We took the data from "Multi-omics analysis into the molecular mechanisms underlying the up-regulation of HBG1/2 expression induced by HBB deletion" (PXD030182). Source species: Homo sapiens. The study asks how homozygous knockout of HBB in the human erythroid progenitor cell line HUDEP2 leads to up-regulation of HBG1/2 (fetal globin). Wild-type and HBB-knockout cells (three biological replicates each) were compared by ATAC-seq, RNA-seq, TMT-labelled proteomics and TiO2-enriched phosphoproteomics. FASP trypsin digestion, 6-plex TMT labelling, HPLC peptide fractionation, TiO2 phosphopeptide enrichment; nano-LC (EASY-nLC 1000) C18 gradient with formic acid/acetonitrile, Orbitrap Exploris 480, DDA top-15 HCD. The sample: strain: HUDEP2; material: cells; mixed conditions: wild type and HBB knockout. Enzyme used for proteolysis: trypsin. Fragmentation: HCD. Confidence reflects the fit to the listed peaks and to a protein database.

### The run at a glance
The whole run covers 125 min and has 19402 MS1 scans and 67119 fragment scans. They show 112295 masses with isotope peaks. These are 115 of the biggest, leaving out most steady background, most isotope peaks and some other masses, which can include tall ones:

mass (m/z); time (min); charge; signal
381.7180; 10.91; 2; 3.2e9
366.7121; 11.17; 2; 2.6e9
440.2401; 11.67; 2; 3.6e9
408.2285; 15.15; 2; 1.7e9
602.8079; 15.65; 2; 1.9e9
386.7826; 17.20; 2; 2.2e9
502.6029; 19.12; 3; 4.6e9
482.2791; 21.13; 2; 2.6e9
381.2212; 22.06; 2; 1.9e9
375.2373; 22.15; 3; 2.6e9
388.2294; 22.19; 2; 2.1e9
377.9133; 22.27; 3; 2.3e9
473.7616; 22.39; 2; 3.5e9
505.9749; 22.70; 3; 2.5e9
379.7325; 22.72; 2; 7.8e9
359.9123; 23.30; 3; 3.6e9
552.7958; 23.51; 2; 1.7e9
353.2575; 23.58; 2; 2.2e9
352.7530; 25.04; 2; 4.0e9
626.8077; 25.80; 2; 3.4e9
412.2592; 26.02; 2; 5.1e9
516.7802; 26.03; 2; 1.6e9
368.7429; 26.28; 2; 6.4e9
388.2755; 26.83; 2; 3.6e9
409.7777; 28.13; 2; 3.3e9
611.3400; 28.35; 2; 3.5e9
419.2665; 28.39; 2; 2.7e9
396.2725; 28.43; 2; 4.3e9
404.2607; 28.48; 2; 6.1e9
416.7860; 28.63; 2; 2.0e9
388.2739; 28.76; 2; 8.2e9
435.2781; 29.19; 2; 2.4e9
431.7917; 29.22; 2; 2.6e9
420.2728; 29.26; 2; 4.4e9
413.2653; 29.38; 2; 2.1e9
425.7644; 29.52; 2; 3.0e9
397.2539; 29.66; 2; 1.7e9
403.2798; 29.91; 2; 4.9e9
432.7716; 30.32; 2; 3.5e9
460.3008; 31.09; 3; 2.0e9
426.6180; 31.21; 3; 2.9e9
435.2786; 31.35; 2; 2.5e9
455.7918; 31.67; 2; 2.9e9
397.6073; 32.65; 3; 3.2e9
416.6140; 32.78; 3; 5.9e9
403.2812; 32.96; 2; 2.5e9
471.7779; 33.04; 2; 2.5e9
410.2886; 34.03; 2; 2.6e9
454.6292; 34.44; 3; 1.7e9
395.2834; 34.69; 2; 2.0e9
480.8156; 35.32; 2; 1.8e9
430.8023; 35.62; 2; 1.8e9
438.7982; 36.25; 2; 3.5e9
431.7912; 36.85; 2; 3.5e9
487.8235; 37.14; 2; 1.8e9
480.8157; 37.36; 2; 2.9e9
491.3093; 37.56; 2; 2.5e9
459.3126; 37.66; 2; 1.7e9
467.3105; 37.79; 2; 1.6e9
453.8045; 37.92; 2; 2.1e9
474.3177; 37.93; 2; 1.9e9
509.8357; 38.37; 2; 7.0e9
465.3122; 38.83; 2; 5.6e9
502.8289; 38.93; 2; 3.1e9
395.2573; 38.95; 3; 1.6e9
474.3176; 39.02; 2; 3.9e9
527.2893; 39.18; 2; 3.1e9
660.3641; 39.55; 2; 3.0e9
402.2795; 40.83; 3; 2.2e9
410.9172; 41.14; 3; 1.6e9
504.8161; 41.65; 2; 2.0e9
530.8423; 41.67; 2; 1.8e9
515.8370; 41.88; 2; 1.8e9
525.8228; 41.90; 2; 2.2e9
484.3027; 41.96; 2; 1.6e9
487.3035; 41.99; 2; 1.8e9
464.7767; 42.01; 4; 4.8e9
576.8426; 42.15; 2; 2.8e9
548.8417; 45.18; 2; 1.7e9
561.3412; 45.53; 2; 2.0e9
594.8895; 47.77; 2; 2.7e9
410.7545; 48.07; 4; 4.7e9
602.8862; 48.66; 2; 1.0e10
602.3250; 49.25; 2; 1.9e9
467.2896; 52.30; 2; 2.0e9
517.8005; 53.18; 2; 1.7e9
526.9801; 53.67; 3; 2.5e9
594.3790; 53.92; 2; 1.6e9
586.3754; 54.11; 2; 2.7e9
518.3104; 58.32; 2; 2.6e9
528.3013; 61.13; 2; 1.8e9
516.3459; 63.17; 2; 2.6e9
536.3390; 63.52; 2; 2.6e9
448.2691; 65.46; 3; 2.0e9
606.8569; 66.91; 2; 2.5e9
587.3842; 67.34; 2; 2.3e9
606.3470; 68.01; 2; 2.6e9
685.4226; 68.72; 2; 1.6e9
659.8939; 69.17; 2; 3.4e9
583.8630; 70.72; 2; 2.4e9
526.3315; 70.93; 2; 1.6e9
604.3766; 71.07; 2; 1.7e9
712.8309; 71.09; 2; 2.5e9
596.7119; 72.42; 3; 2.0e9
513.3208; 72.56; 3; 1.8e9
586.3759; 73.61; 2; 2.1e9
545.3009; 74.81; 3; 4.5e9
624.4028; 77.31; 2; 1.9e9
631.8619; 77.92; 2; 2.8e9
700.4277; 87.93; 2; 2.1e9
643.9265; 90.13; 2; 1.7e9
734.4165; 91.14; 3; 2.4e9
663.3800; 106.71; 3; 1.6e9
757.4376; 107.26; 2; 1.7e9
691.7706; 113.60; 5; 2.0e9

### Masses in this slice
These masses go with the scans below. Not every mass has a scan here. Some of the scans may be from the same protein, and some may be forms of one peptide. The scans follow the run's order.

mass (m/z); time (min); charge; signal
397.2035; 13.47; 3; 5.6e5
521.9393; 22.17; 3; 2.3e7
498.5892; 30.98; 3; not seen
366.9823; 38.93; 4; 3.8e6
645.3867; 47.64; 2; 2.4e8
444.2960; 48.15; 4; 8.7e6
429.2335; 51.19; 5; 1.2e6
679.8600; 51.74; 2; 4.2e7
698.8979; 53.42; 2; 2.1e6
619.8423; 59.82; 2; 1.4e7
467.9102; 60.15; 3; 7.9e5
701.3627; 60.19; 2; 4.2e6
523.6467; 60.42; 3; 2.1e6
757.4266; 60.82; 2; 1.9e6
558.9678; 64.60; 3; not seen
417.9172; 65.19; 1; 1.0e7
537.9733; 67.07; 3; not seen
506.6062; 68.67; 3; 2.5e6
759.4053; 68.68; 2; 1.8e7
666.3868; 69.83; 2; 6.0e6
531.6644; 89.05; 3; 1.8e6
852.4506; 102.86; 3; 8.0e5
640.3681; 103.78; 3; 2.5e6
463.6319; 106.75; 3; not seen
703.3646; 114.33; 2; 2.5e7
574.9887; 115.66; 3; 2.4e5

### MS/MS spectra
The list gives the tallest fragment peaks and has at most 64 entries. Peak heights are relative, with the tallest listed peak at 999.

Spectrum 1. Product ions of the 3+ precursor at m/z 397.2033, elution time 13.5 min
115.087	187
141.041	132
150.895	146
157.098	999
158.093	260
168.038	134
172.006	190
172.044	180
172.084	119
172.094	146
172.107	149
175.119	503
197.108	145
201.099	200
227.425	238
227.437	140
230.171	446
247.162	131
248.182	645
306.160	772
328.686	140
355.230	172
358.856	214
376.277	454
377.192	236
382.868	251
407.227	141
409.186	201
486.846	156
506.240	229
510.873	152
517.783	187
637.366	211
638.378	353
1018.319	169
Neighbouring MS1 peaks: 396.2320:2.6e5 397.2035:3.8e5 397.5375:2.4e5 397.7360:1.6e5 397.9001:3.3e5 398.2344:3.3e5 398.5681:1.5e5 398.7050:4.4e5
What it could be: no confident match

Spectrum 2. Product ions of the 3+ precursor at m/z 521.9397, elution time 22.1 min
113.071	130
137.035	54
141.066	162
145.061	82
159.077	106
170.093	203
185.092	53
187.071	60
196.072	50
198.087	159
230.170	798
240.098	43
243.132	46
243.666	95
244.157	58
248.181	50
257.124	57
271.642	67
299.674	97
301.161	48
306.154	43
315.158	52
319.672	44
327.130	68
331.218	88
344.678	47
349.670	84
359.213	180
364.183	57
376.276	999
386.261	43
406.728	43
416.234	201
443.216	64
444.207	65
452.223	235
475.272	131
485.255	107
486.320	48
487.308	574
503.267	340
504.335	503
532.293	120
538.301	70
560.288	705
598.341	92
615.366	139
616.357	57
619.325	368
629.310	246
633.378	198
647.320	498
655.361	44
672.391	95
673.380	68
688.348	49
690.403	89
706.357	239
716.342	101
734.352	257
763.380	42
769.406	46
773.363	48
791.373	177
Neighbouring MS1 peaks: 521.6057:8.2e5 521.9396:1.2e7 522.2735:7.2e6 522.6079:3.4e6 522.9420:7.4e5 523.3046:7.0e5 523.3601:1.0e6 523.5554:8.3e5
What it could be: not identified

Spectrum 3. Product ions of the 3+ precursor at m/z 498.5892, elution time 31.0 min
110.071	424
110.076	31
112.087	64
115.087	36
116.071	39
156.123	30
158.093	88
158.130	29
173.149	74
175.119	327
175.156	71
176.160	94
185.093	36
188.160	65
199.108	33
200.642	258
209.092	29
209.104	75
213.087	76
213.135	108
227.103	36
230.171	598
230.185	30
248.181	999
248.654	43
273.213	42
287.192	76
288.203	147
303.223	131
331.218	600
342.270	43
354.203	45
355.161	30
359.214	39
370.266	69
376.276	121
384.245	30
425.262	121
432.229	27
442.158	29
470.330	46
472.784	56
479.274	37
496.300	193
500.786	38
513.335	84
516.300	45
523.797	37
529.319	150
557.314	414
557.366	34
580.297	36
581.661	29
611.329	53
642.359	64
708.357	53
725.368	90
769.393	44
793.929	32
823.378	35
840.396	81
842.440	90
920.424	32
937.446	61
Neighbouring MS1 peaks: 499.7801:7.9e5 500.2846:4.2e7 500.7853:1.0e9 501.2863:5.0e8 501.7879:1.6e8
What it could be: {"[TMT6plex]-TPEPDNDAHLR": 0.99}
Source protein: Ubiquitin carboxyl-terminal hydrolase 20 (USP20, Q9Y2K6)
Fragment annotation: {"imm. H": 110.071, "imm. R-NH3": 112.087, "y1-NH3": 158.093, "y1": 175.119, "int. PD-CO": 185.093, "int. PE-CO": 199.108, "int. PE-H2O": 209.092, "int. AH": 209.104, "int. PD": 213.087, "y3^2": 213.135, "int. PE": 227.103, "tag ion": 230.171, "y4^2": 248.654, "y2": 288.203, "a1": 303.223, "b1": 331.218, "y3": 425.262, "int. PDND": 442.158, "y4-NH3": 479.274, "y4": 496.300, "a3": 529.319, "b3": 557.314, "y5": 611.329, "y6": 725.368, "b5": 769.393, "y7": 840.396, "y8-NH3": 920.424, "y8": 937.446}

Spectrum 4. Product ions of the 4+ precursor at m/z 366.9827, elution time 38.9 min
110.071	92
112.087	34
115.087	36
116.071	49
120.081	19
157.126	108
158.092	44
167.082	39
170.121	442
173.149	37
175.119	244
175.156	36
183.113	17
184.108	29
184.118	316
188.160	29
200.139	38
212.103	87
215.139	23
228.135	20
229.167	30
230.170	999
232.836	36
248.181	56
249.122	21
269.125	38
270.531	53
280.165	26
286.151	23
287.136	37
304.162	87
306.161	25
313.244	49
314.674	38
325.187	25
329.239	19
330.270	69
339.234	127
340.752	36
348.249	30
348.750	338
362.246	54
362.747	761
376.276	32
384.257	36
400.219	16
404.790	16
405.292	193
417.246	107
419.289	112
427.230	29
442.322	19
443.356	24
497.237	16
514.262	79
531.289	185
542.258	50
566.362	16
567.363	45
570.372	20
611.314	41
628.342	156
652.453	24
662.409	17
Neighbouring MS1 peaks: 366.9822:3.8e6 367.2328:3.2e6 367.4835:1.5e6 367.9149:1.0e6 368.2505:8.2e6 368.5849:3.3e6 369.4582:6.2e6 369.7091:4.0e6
What it could be: {"[TMT6plex]-HK[TMT6plex]IPNLER": 0.99}
Source protein: Lysine-specific demethylase 4A (KDM4A, O75164)
Fragment annotation: {"imm. H": 110.071, "imm. R-NH3": 112.087, "y1-NH3": 158.092, "y1": 175.119, "int. PN-CO": 184.108, "b1^2": 184.118, "int. NL-CO": 200.139, "int. PN": 212.103, "int. NL": 228.135, "tag ion": 230.170, "y2-H2O": 286.151, "y2-NH3": 287.136, "y2": 304.162, "y5-NH3^2": 306.161, "y5^2": 314.674, "int. IPN": 325.187, "a1": 339.234, "b2^2": 362.747, "y3-NH3": 400.219, "y3": 417.246, "b3^2": 419.289, "y4-NH3": 514.262, "y4": 531.289, "y5-NH3": 611.314, "y5": 628.342}

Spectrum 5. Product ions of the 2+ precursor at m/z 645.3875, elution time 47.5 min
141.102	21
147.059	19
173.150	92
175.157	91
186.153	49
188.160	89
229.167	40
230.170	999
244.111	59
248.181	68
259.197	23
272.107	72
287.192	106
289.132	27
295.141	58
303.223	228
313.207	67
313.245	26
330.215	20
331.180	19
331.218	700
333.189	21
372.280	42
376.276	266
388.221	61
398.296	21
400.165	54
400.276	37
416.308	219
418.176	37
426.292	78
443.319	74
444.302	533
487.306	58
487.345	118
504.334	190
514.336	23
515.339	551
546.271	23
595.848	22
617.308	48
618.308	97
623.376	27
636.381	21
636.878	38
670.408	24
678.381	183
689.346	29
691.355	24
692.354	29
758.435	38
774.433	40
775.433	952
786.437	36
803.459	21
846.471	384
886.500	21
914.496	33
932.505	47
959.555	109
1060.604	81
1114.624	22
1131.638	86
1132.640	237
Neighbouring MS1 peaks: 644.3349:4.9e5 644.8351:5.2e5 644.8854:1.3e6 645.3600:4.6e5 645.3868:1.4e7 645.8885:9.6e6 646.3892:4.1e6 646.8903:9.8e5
What it could be: {"[+229.1629]-TIAPC[+71.0371]QK[+229.1629]": 0.90}
Source protein: Stress-70 protein, mitochondrial (HSPA9, P38646)
Fragment annotation: {"tag ion": 230.170, "int. PC[+71.0371]-CO": 244.111, "int. PC[+71.0371]": 272.107, "a1": 303.223, "b1": 331.218, "y1": 376.276, "y4^2": 388.221, "int. PC[+71.0371]Q": 400.165, "a2": 416.308, "b2-H2O": 426.292, "b2": 444.302, "y2-NH3": 487.306, "a3": 487.345, "y2": 504.334, "b3": 515.339, "p-H2O^2": 636.381, "p-NH3^2": 636.878, "y3": 678.381, "y4": 775.433, "b5": 786.437, "y5": 846.471, "a6": 886.500, "b6": 914.496, "y6": 959.555}

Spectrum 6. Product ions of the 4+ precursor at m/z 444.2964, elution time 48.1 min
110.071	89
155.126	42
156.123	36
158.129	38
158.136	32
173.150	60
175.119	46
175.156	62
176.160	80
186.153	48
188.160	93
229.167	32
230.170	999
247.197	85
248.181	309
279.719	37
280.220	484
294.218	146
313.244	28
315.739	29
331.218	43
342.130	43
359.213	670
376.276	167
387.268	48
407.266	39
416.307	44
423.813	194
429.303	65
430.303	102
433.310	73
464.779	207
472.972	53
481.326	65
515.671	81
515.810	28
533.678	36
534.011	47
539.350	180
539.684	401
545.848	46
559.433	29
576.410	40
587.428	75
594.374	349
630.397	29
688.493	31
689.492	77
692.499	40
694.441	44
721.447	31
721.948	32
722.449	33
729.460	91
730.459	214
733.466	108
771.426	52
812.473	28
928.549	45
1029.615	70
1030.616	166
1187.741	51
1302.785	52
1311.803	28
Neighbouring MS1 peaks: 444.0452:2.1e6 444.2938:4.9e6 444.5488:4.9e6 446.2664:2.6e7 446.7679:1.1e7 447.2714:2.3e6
What it could be: {"[TMT6plex]-K[TMT6plex]PEDIK[TMT6plex]K[TMT6plex]": 0.99}
Source protein: Scaffold attachment factor B2 (SAFB2, Q14151)
Fragment annotation: {"tag ion": 230.170, "b1^2": 294.218, "y1": 376.276, "b3^2": 407.266, "y3^2": 423.813, "b4^2": 464.779, "y4^2": 481.326, "y5^2": 545.848, "a1": 559.433, "b1": 587.428, "y6^2": 594.374, "b4": 928.549, "y6": 1187.741}

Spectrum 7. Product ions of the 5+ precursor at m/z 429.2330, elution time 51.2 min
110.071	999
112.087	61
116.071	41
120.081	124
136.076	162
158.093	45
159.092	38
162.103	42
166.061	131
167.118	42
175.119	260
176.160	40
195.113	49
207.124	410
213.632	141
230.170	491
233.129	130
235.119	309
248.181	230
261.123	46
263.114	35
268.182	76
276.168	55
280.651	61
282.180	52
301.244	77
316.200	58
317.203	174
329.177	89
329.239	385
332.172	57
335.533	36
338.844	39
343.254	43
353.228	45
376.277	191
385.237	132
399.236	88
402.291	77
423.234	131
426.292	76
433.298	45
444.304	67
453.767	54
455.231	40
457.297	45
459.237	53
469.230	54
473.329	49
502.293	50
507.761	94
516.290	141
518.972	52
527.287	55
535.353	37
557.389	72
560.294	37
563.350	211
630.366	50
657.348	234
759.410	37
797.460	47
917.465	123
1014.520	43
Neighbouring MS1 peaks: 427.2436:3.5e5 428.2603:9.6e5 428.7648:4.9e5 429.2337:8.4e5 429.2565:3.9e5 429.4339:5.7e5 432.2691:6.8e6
What it could be: {"[TMT6plex]-VPHPHPHPPPYPHFTR": 0.99}
Source protein: Scaffold attachment factor B2 (SAFB2, Q14151)
Fragment annotation: {"imm. H": 110.071, "imm. R-NH3": 112.087, "imm. F": 120.081, "imm. Y": 136.076, "y1-NH3": 158.093, "int. PP-CO": 167.118, "y1": 175.119, "int. PP": 195.113, "int. PH-CO": 207.124, "tag ion": 230.170, "int. PY-CO": 233.129, "int. PH": 235.119, "int. PY": 261.123, "y2": 276.168, "y4^2": 280.651, "b3^2": 282.180, "a1": 301.244, "y5^2": 329.177, "b1": 329.239, "int. PHP": 332.172, "y8^3": 338.844, "b5^2": 399.236, "y3": 423.234, "b2": 426.292, "int. PPPY": 455.231, "y7^2": 459.237, "int. PHPH": 469.230, "y8^2": 507.761, "b7^2": 516.290, "a3": 535.353, "y4": 560.294, "b3": 563.350, "y5": 657.348, "b5": 797.460, "y7": 917.465, "y8": 1014.520}

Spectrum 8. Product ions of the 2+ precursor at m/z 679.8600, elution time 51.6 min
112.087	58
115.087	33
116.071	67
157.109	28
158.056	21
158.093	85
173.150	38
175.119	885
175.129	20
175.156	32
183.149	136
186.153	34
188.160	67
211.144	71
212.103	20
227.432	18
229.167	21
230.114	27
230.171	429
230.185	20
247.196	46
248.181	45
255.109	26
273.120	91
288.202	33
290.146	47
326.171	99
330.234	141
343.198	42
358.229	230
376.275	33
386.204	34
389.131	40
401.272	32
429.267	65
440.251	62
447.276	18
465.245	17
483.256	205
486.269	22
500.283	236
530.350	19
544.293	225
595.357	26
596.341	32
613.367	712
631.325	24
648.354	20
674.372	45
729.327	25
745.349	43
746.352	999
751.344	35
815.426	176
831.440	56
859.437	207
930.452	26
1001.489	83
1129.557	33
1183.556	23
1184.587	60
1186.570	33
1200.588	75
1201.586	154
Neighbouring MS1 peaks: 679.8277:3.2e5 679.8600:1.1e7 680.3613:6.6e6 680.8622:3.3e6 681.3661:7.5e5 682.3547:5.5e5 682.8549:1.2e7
What it could be: {"[TMT6plex]-QADSDIPLDR": 0.99}
Source protein: Large ribosomal subunit protein mL62 (MRPL58, Q14197)
Fragment annotation: {"imm. R-NH3": 112.087, "y1-H2O": 157.109, "y1-NH3": 158.093, "y1": 175.119, "int. IP-CO": 183.149, "int. IP": 211.144, "tag ion": 230.171, "y2-NH3": 273.120, "y2": 290.146, "int. DIP": 326.171, "a1": 330.234, "b1": 358.229, "y3-NH3": 386.204, "int. ADSD": 389.131, "a2": 401.272, "b2": 429.267, "y4-NH3": 483.256, "y4": 500.283, "b3": 544.293, "y5-H2O": 595.357, "y5-NH3": 596.341, "y5": 613.367, "b4": 631.325, "b5-NH3": 729.327, "b5": 746.352, "y7": 815.426, "a6": 831.440, "b6": 859.437, "y8": 930.452, "y9": 1001.489}

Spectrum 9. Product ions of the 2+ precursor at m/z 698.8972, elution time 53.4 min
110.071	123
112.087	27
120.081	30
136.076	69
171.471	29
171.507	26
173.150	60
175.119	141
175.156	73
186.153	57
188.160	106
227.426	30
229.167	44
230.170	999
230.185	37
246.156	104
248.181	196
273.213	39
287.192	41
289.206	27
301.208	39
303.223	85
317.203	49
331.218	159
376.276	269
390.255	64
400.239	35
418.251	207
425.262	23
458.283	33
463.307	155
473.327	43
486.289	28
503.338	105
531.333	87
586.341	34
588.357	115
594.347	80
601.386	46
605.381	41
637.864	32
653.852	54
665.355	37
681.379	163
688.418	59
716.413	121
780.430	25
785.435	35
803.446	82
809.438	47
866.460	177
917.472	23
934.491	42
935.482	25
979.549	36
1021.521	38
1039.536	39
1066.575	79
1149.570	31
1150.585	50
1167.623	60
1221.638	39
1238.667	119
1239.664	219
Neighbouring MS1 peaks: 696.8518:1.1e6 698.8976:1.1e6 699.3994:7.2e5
What it could be: {"[TMT6plex]-TSLGQSMSK[TMT6plex]": 0.99}
Source protein: Kinesin-like protein KIF1B (KIF1B, O60333)
Fragment annotation: {"tag ion": 230.170, "a1": 303.223, "b1": 331.218, "y1": 376.276, "a2": 390.255, "b2-H2O": 400.239, "b2": 418.251, "y2": 463.307, "a3": 503.338, "b3": 531.333, "b4": 588.357, "y3": 594.347, "y4": 681.379, "a5": 688.418, "b5": 716.413, "b6-H2O": 785.435, "b6": 803.446, "y5": 809.438, "y6": 866.460, "b7": 934.491, "y7": 979.549, "b8": 1021.521, "y8": 1066.575}

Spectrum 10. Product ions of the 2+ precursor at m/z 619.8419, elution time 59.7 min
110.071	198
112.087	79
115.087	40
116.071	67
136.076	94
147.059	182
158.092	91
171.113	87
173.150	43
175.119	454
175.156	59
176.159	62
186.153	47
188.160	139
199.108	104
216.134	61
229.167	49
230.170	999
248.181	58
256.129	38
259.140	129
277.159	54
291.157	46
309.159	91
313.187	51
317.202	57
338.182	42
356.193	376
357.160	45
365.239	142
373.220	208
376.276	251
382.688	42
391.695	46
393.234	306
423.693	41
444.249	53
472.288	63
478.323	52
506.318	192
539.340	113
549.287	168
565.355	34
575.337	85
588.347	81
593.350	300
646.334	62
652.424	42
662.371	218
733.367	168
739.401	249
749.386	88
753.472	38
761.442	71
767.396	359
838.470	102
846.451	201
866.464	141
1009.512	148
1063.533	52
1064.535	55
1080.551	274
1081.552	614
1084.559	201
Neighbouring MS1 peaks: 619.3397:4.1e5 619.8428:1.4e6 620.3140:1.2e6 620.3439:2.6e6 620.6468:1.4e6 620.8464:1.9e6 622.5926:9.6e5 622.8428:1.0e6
What it could be: {"[+229.1629]-YLSC[+71.0371]VPTR": 0.90}
Source protein: G1/S-specific cyclin-D3 (CCND3, P30281)
Fragment annotation: {"imm. R-NH3": 112.087, "imm. Y": 136.076, "y1-NH3": 158.092, "y1": 175.119, "tag ion": 230.170, "y2-NH3": 259.140, "y3-NH3": 356.193, "a1": 365.239, "y3": 373.220, "b1": 393.234, "y4": 472.288, "a2": 478.323, "b2": 506.318, "a3": 565.355, "b3-H2O": 575.337, "b3": 593.350, "y5": 646.334, "y6": 733.367, "a4": 739.401, "b4-H2O": 749.386, "b4": 767.396, "a5": 838.470, "y7": 846.451, "b5": 866.464}

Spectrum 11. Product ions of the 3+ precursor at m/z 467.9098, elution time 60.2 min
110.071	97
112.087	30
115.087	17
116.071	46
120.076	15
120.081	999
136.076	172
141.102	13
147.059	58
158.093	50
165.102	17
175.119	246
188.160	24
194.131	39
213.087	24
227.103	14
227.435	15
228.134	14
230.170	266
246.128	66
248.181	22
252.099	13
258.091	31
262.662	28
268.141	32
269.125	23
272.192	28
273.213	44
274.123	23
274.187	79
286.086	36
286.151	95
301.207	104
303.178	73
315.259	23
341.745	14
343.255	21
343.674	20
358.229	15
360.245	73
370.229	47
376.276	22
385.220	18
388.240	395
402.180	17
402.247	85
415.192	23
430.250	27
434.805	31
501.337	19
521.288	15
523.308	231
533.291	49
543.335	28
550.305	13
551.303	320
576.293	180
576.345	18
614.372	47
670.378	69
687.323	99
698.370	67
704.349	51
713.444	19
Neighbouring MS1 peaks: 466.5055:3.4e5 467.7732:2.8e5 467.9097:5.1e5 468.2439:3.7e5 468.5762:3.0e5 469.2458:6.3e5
What it could be: {"[+229.1629]-ASYFQC[+71.0371]VQR": 0.90}
Source protein: G1/S-specific cyclin-D3 (CCND3, P30281)
Fragment annotation: {"imm. R-NH3": 112.087, "imm. F": 120.081, "imm. Y": 136.076, "y1-NH3": 158.093, "y1": 175.119, "int. VQ": 228.134, "tag ion": 230.170, "int. C[+71.0371]V-CO": 246.128, "a1": 273.213, "int. C[+71.0371]V": 274.123, "y2-NH3": 286.151, "b1": 301.207, "y2": 303.178, "a2": 360.245, "b2-H2O": 370.229, "y3-NH3": 385.220, "b2": 388.240, "int. QC[+71.0371]V": 402.180, "y3": 402.247, "a3": 523.308, "b3-H2O": 533.291, "b3": 551.303, "y4": 576.293, "a4": 670.378, "y5-NH3": 687.323, "b4": 698.370, "y5": 704.349}

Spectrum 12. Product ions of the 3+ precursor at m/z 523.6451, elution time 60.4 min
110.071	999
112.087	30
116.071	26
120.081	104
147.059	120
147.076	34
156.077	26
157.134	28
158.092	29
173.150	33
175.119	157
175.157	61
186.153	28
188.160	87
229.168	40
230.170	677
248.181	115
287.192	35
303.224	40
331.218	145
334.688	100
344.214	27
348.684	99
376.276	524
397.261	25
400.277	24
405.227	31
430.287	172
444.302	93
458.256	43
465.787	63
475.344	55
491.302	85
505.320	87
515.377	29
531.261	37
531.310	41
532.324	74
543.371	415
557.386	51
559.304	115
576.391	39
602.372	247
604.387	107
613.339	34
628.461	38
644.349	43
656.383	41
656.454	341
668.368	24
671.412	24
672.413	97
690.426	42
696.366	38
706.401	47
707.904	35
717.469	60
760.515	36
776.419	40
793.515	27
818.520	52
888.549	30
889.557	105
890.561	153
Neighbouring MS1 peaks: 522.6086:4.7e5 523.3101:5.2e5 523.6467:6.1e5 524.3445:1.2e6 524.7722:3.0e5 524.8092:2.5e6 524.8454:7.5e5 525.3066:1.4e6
What it could be: {"[+229.1629]-TVLIHC[+71.0371]PEK[+229.1629]": 0.90}
Source protein: Poly(A) RNA polymerase, mitochondrial (MTPAP, Q9NVV4)
Fragment annotation: {"imm. H": 110.071, "tag ion": 230.170, "a1": 303.224, "b1": 331.218, "y1": 376.276, "b5^2": 397.261, "b2": 430.287, "y2": 505.320, "a3": 515.377, "b3": 543.371, "y3": 602.372, "a4": 628.461, "b4": 656.454, "y4": 776.419, "b5": 793.515}

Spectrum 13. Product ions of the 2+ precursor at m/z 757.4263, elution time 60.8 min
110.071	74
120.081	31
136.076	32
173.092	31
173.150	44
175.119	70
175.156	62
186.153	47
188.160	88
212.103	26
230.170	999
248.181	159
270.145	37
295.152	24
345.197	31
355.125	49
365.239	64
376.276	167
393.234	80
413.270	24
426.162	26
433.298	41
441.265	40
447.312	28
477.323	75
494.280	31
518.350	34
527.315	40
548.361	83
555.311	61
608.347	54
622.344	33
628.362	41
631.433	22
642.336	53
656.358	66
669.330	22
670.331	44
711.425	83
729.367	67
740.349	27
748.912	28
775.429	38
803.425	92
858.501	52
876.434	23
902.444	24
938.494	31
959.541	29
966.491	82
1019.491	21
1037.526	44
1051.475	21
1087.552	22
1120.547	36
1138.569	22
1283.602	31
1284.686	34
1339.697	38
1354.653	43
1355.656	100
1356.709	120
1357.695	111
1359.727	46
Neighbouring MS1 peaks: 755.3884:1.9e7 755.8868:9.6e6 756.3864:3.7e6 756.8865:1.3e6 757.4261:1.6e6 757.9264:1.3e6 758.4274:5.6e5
What it could be: {"[TMT6plex]-PNNTFYATK[TMT6plex]": 0.99}
Source protein: Stress-70 protein, mitochondrial (HSPA9, P38646)
Fragment annotation: {"imm. F": 120.081, "imm. Y": 136.076, "tag ion": 230.170, "y1": 376.276, "a2": 413.270, "b2": 441.265, "y2": 477.323, "a3": 527.315, "y3": 548.361, "b3": 555.311, "a4": 628.362, "b4": 656.358, "y4": 711.425, "p-NH3^2": 748.912, "a5": 775.429, "b5": 803.425, "y5": 858.501, "a6": 938.494, "y6": 959.541, "b6": 966.491, "b7": 1037.526, "b8": 1138.569}

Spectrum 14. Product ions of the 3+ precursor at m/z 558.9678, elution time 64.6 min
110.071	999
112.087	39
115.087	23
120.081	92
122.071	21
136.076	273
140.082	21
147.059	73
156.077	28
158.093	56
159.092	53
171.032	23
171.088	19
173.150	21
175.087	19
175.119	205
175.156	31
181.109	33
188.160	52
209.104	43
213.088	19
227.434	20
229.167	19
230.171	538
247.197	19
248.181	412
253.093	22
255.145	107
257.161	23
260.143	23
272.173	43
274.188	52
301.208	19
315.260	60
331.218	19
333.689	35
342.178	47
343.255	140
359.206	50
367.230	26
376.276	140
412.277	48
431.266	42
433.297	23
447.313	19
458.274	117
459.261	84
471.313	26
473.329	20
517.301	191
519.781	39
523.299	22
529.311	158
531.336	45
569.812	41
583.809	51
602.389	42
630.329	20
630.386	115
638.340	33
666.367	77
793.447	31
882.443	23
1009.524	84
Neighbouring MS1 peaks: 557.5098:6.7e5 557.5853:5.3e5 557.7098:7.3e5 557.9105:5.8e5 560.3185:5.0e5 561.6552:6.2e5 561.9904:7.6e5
What it could be: {"[+229.1629]-LC[+71.0371]IYTDHAVSPR": 0.90}
Source protein: G1/S-specific cyclin-D3 (CCND3, P30281)
Fragment annotation: {"imm. H": 110.071, "imm. R-NH3": 112.087, "imm. Y": 136.076, "y1-NH3": 158.093, "y1": 175.119, "int. HA-CO": 181.109, "int. HA": 209.104, "tag ion": 230.171, "int. DH": 253.093, "y2-NH3": 255.145, "y2": 272.173, "a1": 315.260, "y6^2": 333.689, "y3-NH3": 342.178, "b1": 343.255, "y3": 359.206, "y4": 458.274, "b2": 517.301, "y5": 529.311, "a3": 602.389, "b3": 630.386, "y6": 666.367, "b4": 793.447, "y8": 882.443, "b6": 1009.524}

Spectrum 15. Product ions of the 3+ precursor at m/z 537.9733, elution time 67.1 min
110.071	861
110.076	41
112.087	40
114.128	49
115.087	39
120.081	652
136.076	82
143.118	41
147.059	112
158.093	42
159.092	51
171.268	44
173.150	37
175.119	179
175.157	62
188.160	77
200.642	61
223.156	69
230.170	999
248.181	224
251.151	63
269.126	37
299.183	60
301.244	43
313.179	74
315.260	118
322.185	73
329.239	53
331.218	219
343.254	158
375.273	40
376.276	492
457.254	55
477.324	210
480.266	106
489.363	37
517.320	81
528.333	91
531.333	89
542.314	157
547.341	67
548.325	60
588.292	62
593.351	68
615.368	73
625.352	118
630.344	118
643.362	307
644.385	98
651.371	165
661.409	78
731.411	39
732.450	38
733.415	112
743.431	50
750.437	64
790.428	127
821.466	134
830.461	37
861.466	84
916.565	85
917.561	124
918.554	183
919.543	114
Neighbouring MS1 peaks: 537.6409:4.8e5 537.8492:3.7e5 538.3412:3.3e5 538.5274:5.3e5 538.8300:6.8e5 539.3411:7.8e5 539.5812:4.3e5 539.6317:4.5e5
What it could be: {"[+229.1629]-TPNTFAVC[+71.0371]TK[+229.1629] as its M+1 isotope": 0.90}
Source protein: Kinesin-like protein KIF1B (KIF1B, O60333)
Fragment annotation: {"imm. F": 120.081, "tag ion": 230.170, "b1": 331.218, "y1": 376.276, "y2": 477.324, "b3": 542.314, "a4": 615.368, "b4-H2O": 625.352, "b4": 643.362, "y3": 651.371, "y4-NH3": 733.415, "y4": 750.437, "b5": 790.428, "b6": 861.466}

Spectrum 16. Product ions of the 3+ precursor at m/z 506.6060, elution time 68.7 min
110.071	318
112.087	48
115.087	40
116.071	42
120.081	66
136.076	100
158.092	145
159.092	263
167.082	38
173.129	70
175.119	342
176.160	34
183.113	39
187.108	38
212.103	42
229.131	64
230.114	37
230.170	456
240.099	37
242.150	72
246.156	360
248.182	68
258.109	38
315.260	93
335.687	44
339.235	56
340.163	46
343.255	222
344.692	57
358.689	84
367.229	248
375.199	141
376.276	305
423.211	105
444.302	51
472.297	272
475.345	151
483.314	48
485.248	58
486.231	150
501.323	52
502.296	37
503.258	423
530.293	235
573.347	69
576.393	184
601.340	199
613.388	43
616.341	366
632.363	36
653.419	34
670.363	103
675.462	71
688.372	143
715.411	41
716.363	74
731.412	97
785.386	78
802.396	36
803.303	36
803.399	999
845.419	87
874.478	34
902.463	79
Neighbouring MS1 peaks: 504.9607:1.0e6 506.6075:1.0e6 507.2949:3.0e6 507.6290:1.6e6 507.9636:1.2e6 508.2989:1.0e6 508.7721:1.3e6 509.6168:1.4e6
What it could be: {"[TMT6plex]-LEESDVLQEAR": 0.99}
Source protein: Mitochondrial import inner membrane translocase subunit TIM44 (TIMM44, O43615)
Fragment annotation: {"imm. R-NH3": 112.087, "y1-NH3": 158.092, "y1": 175.119, "y2-NH3": 229.131, "int. QE-CO": 230.114, "tag ion": 230.170, "int. QE-H2O": 240.099, "int. LQ": 242.150, "y2": 246.156, "int. QE": 258.109, "a1": 315.260, "b1": 343.255, "y3": 375.199, "a2": 444.302, "b2": 472.297, "y4-H2O": 485.248, "y4-NH3": 486.231, "y4": 503.258, "a3": 573.347, "b3": 601.340, "y5": 616.341, "b4-H2O": 670.363, "b4": 688.372, "y6": 715.411, "b5-H2O": 785.386, "b5": 803.399, "a6": 874.478, "b6": 902.463}

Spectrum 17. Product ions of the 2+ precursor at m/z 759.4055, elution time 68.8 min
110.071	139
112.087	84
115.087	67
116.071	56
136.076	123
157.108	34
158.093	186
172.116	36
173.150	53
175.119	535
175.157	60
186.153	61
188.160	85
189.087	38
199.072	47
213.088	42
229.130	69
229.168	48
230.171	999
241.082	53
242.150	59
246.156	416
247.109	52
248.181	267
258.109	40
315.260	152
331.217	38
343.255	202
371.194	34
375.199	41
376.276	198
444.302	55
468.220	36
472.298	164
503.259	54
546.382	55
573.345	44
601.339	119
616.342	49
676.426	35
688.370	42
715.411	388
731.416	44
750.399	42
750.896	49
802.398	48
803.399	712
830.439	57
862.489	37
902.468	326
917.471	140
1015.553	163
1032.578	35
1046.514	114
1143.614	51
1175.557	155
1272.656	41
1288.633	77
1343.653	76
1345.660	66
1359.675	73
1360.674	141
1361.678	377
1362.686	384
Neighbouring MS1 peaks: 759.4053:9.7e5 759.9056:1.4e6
Same neutral mass as scan 16, at another charge and at about the same time. The peaks in common include that scan's b5, b6, y1, y2, y3, y4, y5 and y6.
What it could be: {"[TMT6plex]-LEESDVLQEAR": 0.99}
Source protein: Mitochondrial import inner membrane translocase subunit TIM44 (TIMM44, O43615)
Fragment annotation: {"imm. R-NH3": 112.087, "y1-H2O": 157.108, "y1-NH3": 158.093, "y1": 175.119, "y2-NH3": 229.130, "tag ion": 230.171, "int. LQ": 242.150, "y2": 246.156, "int. QE": 258.109, "a1": 315.260, "b1": 343.255, "int. LQE": 371.194, "y3": 375.199, "a2": 444.302, "b2": 472.298, "y4": 503.259, "a3": 573.345, "b3": 601.339, "y5": 616.342, "b4": 688.370, "y6": 715.411, "p-H2O^2": 750.399, "p-NH3^2": 750.896, "b5": 803.399, "y7": 830.439, "b6": 902.468, "y8": 917.471, "b7": 1015.553, "y9": 1046.514, "b8": 1143.614, "y10": 1175.557, "b9": 1272.656}

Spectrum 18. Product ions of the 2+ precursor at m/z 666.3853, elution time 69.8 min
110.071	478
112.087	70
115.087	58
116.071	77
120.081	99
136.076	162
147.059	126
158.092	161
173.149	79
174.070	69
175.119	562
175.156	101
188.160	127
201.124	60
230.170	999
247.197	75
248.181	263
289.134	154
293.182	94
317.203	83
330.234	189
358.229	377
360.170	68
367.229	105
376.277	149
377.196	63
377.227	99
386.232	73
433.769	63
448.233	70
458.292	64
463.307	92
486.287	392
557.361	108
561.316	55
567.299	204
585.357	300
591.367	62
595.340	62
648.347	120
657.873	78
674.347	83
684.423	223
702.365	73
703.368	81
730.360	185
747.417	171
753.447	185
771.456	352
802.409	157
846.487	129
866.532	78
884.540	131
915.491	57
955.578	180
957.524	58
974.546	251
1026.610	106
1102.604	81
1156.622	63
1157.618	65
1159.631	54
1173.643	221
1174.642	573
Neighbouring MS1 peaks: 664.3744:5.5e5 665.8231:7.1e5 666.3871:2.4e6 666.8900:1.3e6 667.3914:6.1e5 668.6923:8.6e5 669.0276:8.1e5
What it could be: {"[TMT6plex]-QQVVSLAAMR": 0.99}
Source protein: Ubiquitin carboxyl-terminal hydrolase 20 (USP20, Q9Y2K6)
Fragment annotation: {"imm. R-NH3": 112.087, "y1-NH3": 158.092, "y1": 175.119, "int. SL": 201.124, "tag ion": 230.170, "y2-NH3": 289.134, "a1": 330.234, "b1": 358.229, "y3-NH3": 360.170, "y3": 377.196, "y4": 448.233, "a2": 458.292, "b2": 486.287, "a3": 557.361, "y5": 561.316, "b3": 585.357, "y6": 648.347, "p-NH3^2": 657.873, "b4": 684.423, "y7": 747.417, "b5-H2O": 753.447, "b5": 771.456, "y8": 846.487, "b6-H2O": 866.532, "b6": 884.540, "b7": 955.578, "y9-NH3": 957.524, "y9": 974.546, "b8": 1026.610}

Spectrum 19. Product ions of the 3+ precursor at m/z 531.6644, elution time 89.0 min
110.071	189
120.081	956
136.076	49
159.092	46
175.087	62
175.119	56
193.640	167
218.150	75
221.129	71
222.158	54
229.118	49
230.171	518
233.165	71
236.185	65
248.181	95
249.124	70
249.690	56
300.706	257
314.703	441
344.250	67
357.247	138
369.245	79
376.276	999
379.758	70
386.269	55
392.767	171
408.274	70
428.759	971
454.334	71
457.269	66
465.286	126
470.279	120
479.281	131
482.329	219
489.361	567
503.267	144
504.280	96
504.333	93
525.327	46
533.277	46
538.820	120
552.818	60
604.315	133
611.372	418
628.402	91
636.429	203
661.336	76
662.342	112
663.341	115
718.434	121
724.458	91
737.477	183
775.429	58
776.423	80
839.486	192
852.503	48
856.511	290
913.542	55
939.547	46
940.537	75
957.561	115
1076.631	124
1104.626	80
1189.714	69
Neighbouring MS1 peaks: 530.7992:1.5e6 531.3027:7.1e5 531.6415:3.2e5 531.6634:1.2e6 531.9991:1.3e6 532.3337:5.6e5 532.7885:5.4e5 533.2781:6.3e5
What it could be: {"[TMT6plex]-RIEIDTFIK[TMT6plex]": 0.99}
Source protein: Ubiquitin carboxyl-terminal hydrolase 20 (USP20, Q9Y2K6)
Fragment annotation: {"imm. F": 120.081, "b1^2": 193.640, "int. TF-CO": 221.129, "int. ID": 229.118, "tag ion": 230.171, "int. TF": 249.124, "b3^2": 314.703, "y4^2": 369.245, "y1": 376.276, "b1": 386.269, "b5^2": 428.759, "b6-H2O^2": 470.279, "b6^2": 479.281, "b2-NH3": 482.329, "y2": 489.361, "b7^2": 552.818, "b3-NH3": 611.372, "b3": 628.402, "y3": 636.429, "b4-NH3": 724.458, "y4": 737.477, "b5-NH3": 839.486, "y5": 852.503, "b5": 856.511, "b6-H2O": 939.547, "b6-NH3": 940.537, "b6": 957.561, "a7": 1076.631, "b7": 1104.626, "y8-H2O": 1189.714}

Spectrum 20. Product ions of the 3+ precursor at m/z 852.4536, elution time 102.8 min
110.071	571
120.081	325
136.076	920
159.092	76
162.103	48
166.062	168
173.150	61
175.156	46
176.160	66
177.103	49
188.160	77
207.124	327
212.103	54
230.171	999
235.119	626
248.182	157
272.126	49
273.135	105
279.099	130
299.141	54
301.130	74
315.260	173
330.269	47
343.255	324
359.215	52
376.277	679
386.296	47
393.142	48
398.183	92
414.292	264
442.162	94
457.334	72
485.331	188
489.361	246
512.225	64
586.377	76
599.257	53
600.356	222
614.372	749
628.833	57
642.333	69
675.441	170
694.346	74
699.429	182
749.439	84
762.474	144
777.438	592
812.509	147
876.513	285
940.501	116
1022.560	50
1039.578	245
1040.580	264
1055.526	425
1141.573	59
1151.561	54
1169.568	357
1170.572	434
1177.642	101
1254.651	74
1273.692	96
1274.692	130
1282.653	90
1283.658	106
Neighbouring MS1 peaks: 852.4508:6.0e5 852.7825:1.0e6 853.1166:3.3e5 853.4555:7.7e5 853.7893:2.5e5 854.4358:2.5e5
What it could be: {"[TMT6plex]-IAAEYYDNLPHYNSWIK[TMT6plex]": 0.99}
Source protein: Sphingolipid delta(4)-desaturase DES1 (DEGS1, O15121)
Fragment annotation: {"imm. H": 110.071, "imm. Y": 136.076, "imm. W": 159.092, "int. PH-CO": 207.124, "tag ion": 230.171, "int. PH": 235.119, "int. AAE": 272.126, "int. HY-CO": 273.135, "int. YD": 279.099, "int. HY": 301.130, "a1": 315.260, "b1": 343.255, "y1": 376.277, "a2": 386.296, "int. YDN": 393.142, "int. PHY": 398.183, "b2": 414.292, "int. YYD": 442.162, "a3": 457.334, "b3": 485.331, "y2": 489.361, "int. PHYN": 512.225, "a4": 586.377, "int. PHYNS": 599.257, "b4": 614.372, "y8-NH3^2": 628.833, "y3": 675.441, "a5": 749.439, "y4": 762.474, "b5": 777.438, "y5": 876.513, "b6": 940.501, "y6-NH3": 1022.560, "y6": 1039.578, "y6 M+1": 1040.580, "b7": 1055.526, "a8": 1141.573, "b8-H2O": 1151.561, "b8": 1169.568, "b8 M+1": 1170.572, "a9": 1254.651, "y8": 1273.692, "y8 M+1": 1274.692, "b9": 1282.653, "b9 M+1": 1283.658}

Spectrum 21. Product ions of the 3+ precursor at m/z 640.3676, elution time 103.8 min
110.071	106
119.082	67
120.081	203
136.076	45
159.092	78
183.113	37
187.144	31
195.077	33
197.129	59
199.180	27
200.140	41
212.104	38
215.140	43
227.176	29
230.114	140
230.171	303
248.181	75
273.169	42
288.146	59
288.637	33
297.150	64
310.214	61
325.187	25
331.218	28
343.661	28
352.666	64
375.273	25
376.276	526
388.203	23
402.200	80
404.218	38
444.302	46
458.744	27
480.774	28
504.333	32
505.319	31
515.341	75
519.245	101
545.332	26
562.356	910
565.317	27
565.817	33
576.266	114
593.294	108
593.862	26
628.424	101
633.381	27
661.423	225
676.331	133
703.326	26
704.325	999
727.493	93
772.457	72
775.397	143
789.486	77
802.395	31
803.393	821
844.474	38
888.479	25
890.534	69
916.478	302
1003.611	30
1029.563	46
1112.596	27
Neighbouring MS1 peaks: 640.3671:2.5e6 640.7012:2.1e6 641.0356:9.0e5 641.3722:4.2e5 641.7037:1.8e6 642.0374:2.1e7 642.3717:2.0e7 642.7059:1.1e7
What it could be: {"[+229.1629]-C[+71.0371]DGQVLLTQVWK[+229.1629]": 0.90}
Source protein: FERM, ARHGEF and pleckstrin domain-containing protein 2 (FARP2, O94887)
Fragment annotation: {"imm. W": 159.092, "int. LT-CO": 187.144, "int. LT-H2O": 197.129, "int. LL-CO": 199.180, "int. TQ-H2O": 212.104, "int. LT": 215.140, "int. LL": 227.176, "int. TQ": 230.114, "tag ion": 230.171, "y2-NH3^2": 273.169, "y3^2": 331.218, "y1": 376.276, "b1": 404.218, "b2": 519.245, "y2-NH3": 545.332, "y2": 562.356, "b3": 576.266, "y3": 661.423, "a4": 676.331, "b4": 704.325, "y4-NH3": 772.457, "a5": 775.397, "y4": 789.486, "b5": 803.393, "a6": 888.479, "y5": 890.534, "b6": 916.478, "y6": 1003.611, "b7": 1029.563, "b8-H2O": 1112.596}

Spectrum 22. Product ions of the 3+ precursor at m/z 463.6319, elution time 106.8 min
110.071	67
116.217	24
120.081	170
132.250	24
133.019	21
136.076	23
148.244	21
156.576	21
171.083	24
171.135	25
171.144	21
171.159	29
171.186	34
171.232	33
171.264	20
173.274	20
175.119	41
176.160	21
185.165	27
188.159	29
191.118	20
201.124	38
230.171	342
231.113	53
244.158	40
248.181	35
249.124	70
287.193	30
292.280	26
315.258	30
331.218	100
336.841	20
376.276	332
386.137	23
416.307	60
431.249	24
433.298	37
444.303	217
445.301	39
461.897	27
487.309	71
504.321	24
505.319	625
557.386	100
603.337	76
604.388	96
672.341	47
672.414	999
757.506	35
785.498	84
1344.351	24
What it could be: {"[TMT6plex]-TILDLVEK[TMT6plex]": 0.99}
Source protein: Lysine-specific demethylase 4A (KDM4A, O75164)
Fragment annotation: {"tag ion": 230.171, "y2-H2O^2": 244.158, "b1": 331.218, "y1": 376.276, "a2": 416.307, "b2": 444.303, "y2-H2O": 487.309, "y2": 505.319, "b3": 557.386, "y3": 604.388, "b4": 672.414, "a5": 757.506, "b5": 785.498}

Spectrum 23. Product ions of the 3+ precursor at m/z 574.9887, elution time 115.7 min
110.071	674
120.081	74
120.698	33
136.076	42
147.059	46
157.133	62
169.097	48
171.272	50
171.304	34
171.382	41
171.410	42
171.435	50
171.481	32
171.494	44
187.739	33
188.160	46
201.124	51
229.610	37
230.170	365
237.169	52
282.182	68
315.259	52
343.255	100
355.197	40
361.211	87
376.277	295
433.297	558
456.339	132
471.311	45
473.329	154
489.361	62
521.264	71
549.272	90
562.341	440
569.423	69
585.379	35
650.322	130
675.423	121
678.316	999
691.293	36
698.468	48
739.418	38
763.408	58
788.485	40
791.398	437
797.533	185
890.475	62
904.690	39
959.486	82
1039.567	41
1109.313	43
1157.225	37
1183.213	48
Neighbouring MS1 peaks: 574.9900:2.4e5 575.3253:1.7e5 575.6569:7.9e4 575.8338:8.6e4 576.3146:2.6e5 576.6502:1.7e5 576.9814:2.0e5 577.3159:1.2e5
What it could be: {"[TMT6plex]-MMGEIVSALEGK[TMT6plex]": 0.99}
Source protein: Cyclin-F (CCNF, P41002)
Fragment annotation: {"tag ion": 230.170, "b1": 361.211, "y1": 376.277, "y2": 433.297, "b3": 549.272, "y3": 562.341, "a4": 650.322, "y4": 675.423, "b4": 678.316, "a5": 763.408, "b5": 791.398, "b6": 890.475, "b7-H2O": 959.486}

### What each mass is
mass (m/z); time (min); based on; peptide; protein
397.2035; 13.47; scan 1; unlabelled; -
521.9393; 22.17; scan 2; unlabelled; -
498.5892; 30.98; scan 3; [TMT6plex]-TPEPDNDAHLR; USP20
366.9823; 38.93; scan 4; [TMT6plex]-HK[TMT6plex]IPNLER; KDM4A
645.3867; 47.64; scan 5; [+229.1629]-TIAPC[+71.0371]QK[+229.1629]; HSPA9
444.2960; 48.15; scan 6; [TMT6plex]-K[TMT6plex]PEDIK[TMT6plex]K[TMT6plex]; SAFB2
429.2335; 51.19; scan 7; [TMT6plex]-VPHPHPHPPPYPHFTR; SAFB2
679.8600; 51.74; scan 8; [TMT6plex]-QADSDIPLDR; MRPL58
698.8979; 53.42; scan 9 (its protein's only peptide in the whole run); [TMT6plex]-TSLGQSMSK[TMT6plex]; KIF1B (rests on one peptide)
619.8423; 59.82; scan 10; [+229.1629]-YLSC[+71.0371]VPTR; CCND3
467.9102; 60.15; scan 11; [+229.1629]-ASYFQC[+71.0371]VQR; CCND3
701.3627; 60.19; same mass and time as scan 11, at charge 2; [+229.1629]-ASYFQC[+71.0371]VQR; CCND3
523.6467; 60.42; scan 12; [+229.1629]-TVLIHC[+71.0371]PEK[+229.1629]; MTPAP
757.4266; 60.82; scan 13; [TMT6plex]-PNNTFYATK[TMT6plex]; HSPA9
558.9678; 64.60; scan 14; [+229.1629]-LC[+71.0371]IYTDHAVSPR; CCND3
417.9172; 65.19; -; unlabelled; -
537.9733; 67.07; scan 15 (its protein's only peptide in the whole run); [+229.1629]-TPNTFAVC[+71.0371]TK[+229.1629] as its M+1 isotope; KIF1B (rests on one peptide)
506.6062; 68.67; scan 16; [TMT6plex]-LEESDVLQEAR; TIMM44
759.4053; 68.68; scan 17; [TMT6plex]-LEESDVLQEAR; TIMM44
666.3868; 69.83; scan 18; [TMT6plex]-QQVVSLAAMR; USP20
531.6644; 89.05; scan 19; [TMT6plex]-RIEIDTFIK[TMT6plex]; USP20
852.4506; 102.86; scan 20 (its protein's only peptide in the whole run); [TMT6plex]-IAAEYYDNLPHYNSWIK[TMT6plex]; DEGS1 (rests on one peptide)
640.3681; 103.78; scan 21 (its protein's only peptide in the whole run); [+229.1629]-C[+71.0371]DGQVLLTQVWK[+229.1629]; FARP2 (rests on one peptide)
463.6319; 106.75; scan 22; [TMT6plex]-TILDLVEK[TMT6plex]; KDM4A
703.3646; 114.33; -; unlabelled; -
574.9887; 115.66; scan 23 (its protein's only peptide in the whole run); [TMT6plex]-MMGEIVSALEGK[TMT6plex]; CCNF (rests on one peptide)

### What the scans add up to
- Scans 3, 18 and 19: 3 peptides of Ubiquitin carboxyl-terminal hydrolase 20 (USP20, Q9Y2K6). These scans cover residues 377-387, 694-703 and 795-803 of its 914 residues.
- Scans 4 and 22: 2 peptides of Lysine-specific demethylase 4A (KDM4A, O75164). These scans cover residues 155-162 and 884-891 of its 1064 residues.
- Scans 5 and 13: 2 peptides of Stress-70 protein, mitochondrial (HSPA9, P38646). These scans cover residues 113-121 and 362-368 of its 679 residues.
- Scans 6 and 7: 2 peptides of Scaffold attachment factor B2 (SAFB2, Q14151). These scans cover residues 536-542 and 936-951 of its 953 residues.
- Scans 9 and 15: 2 peptides of Kinesin-like protein KIF1B (KIF1B, O60333). These scans cover residues 1241-1249 and 1764-1773 of its 1816 residues.
- Scans 10, 11 and 14: 3 peptides of G1/S-specific cyclin-D3 (CCND3, P30281). These scans cover residues 42-50, 88-95 and 124-135 of its 292 residues.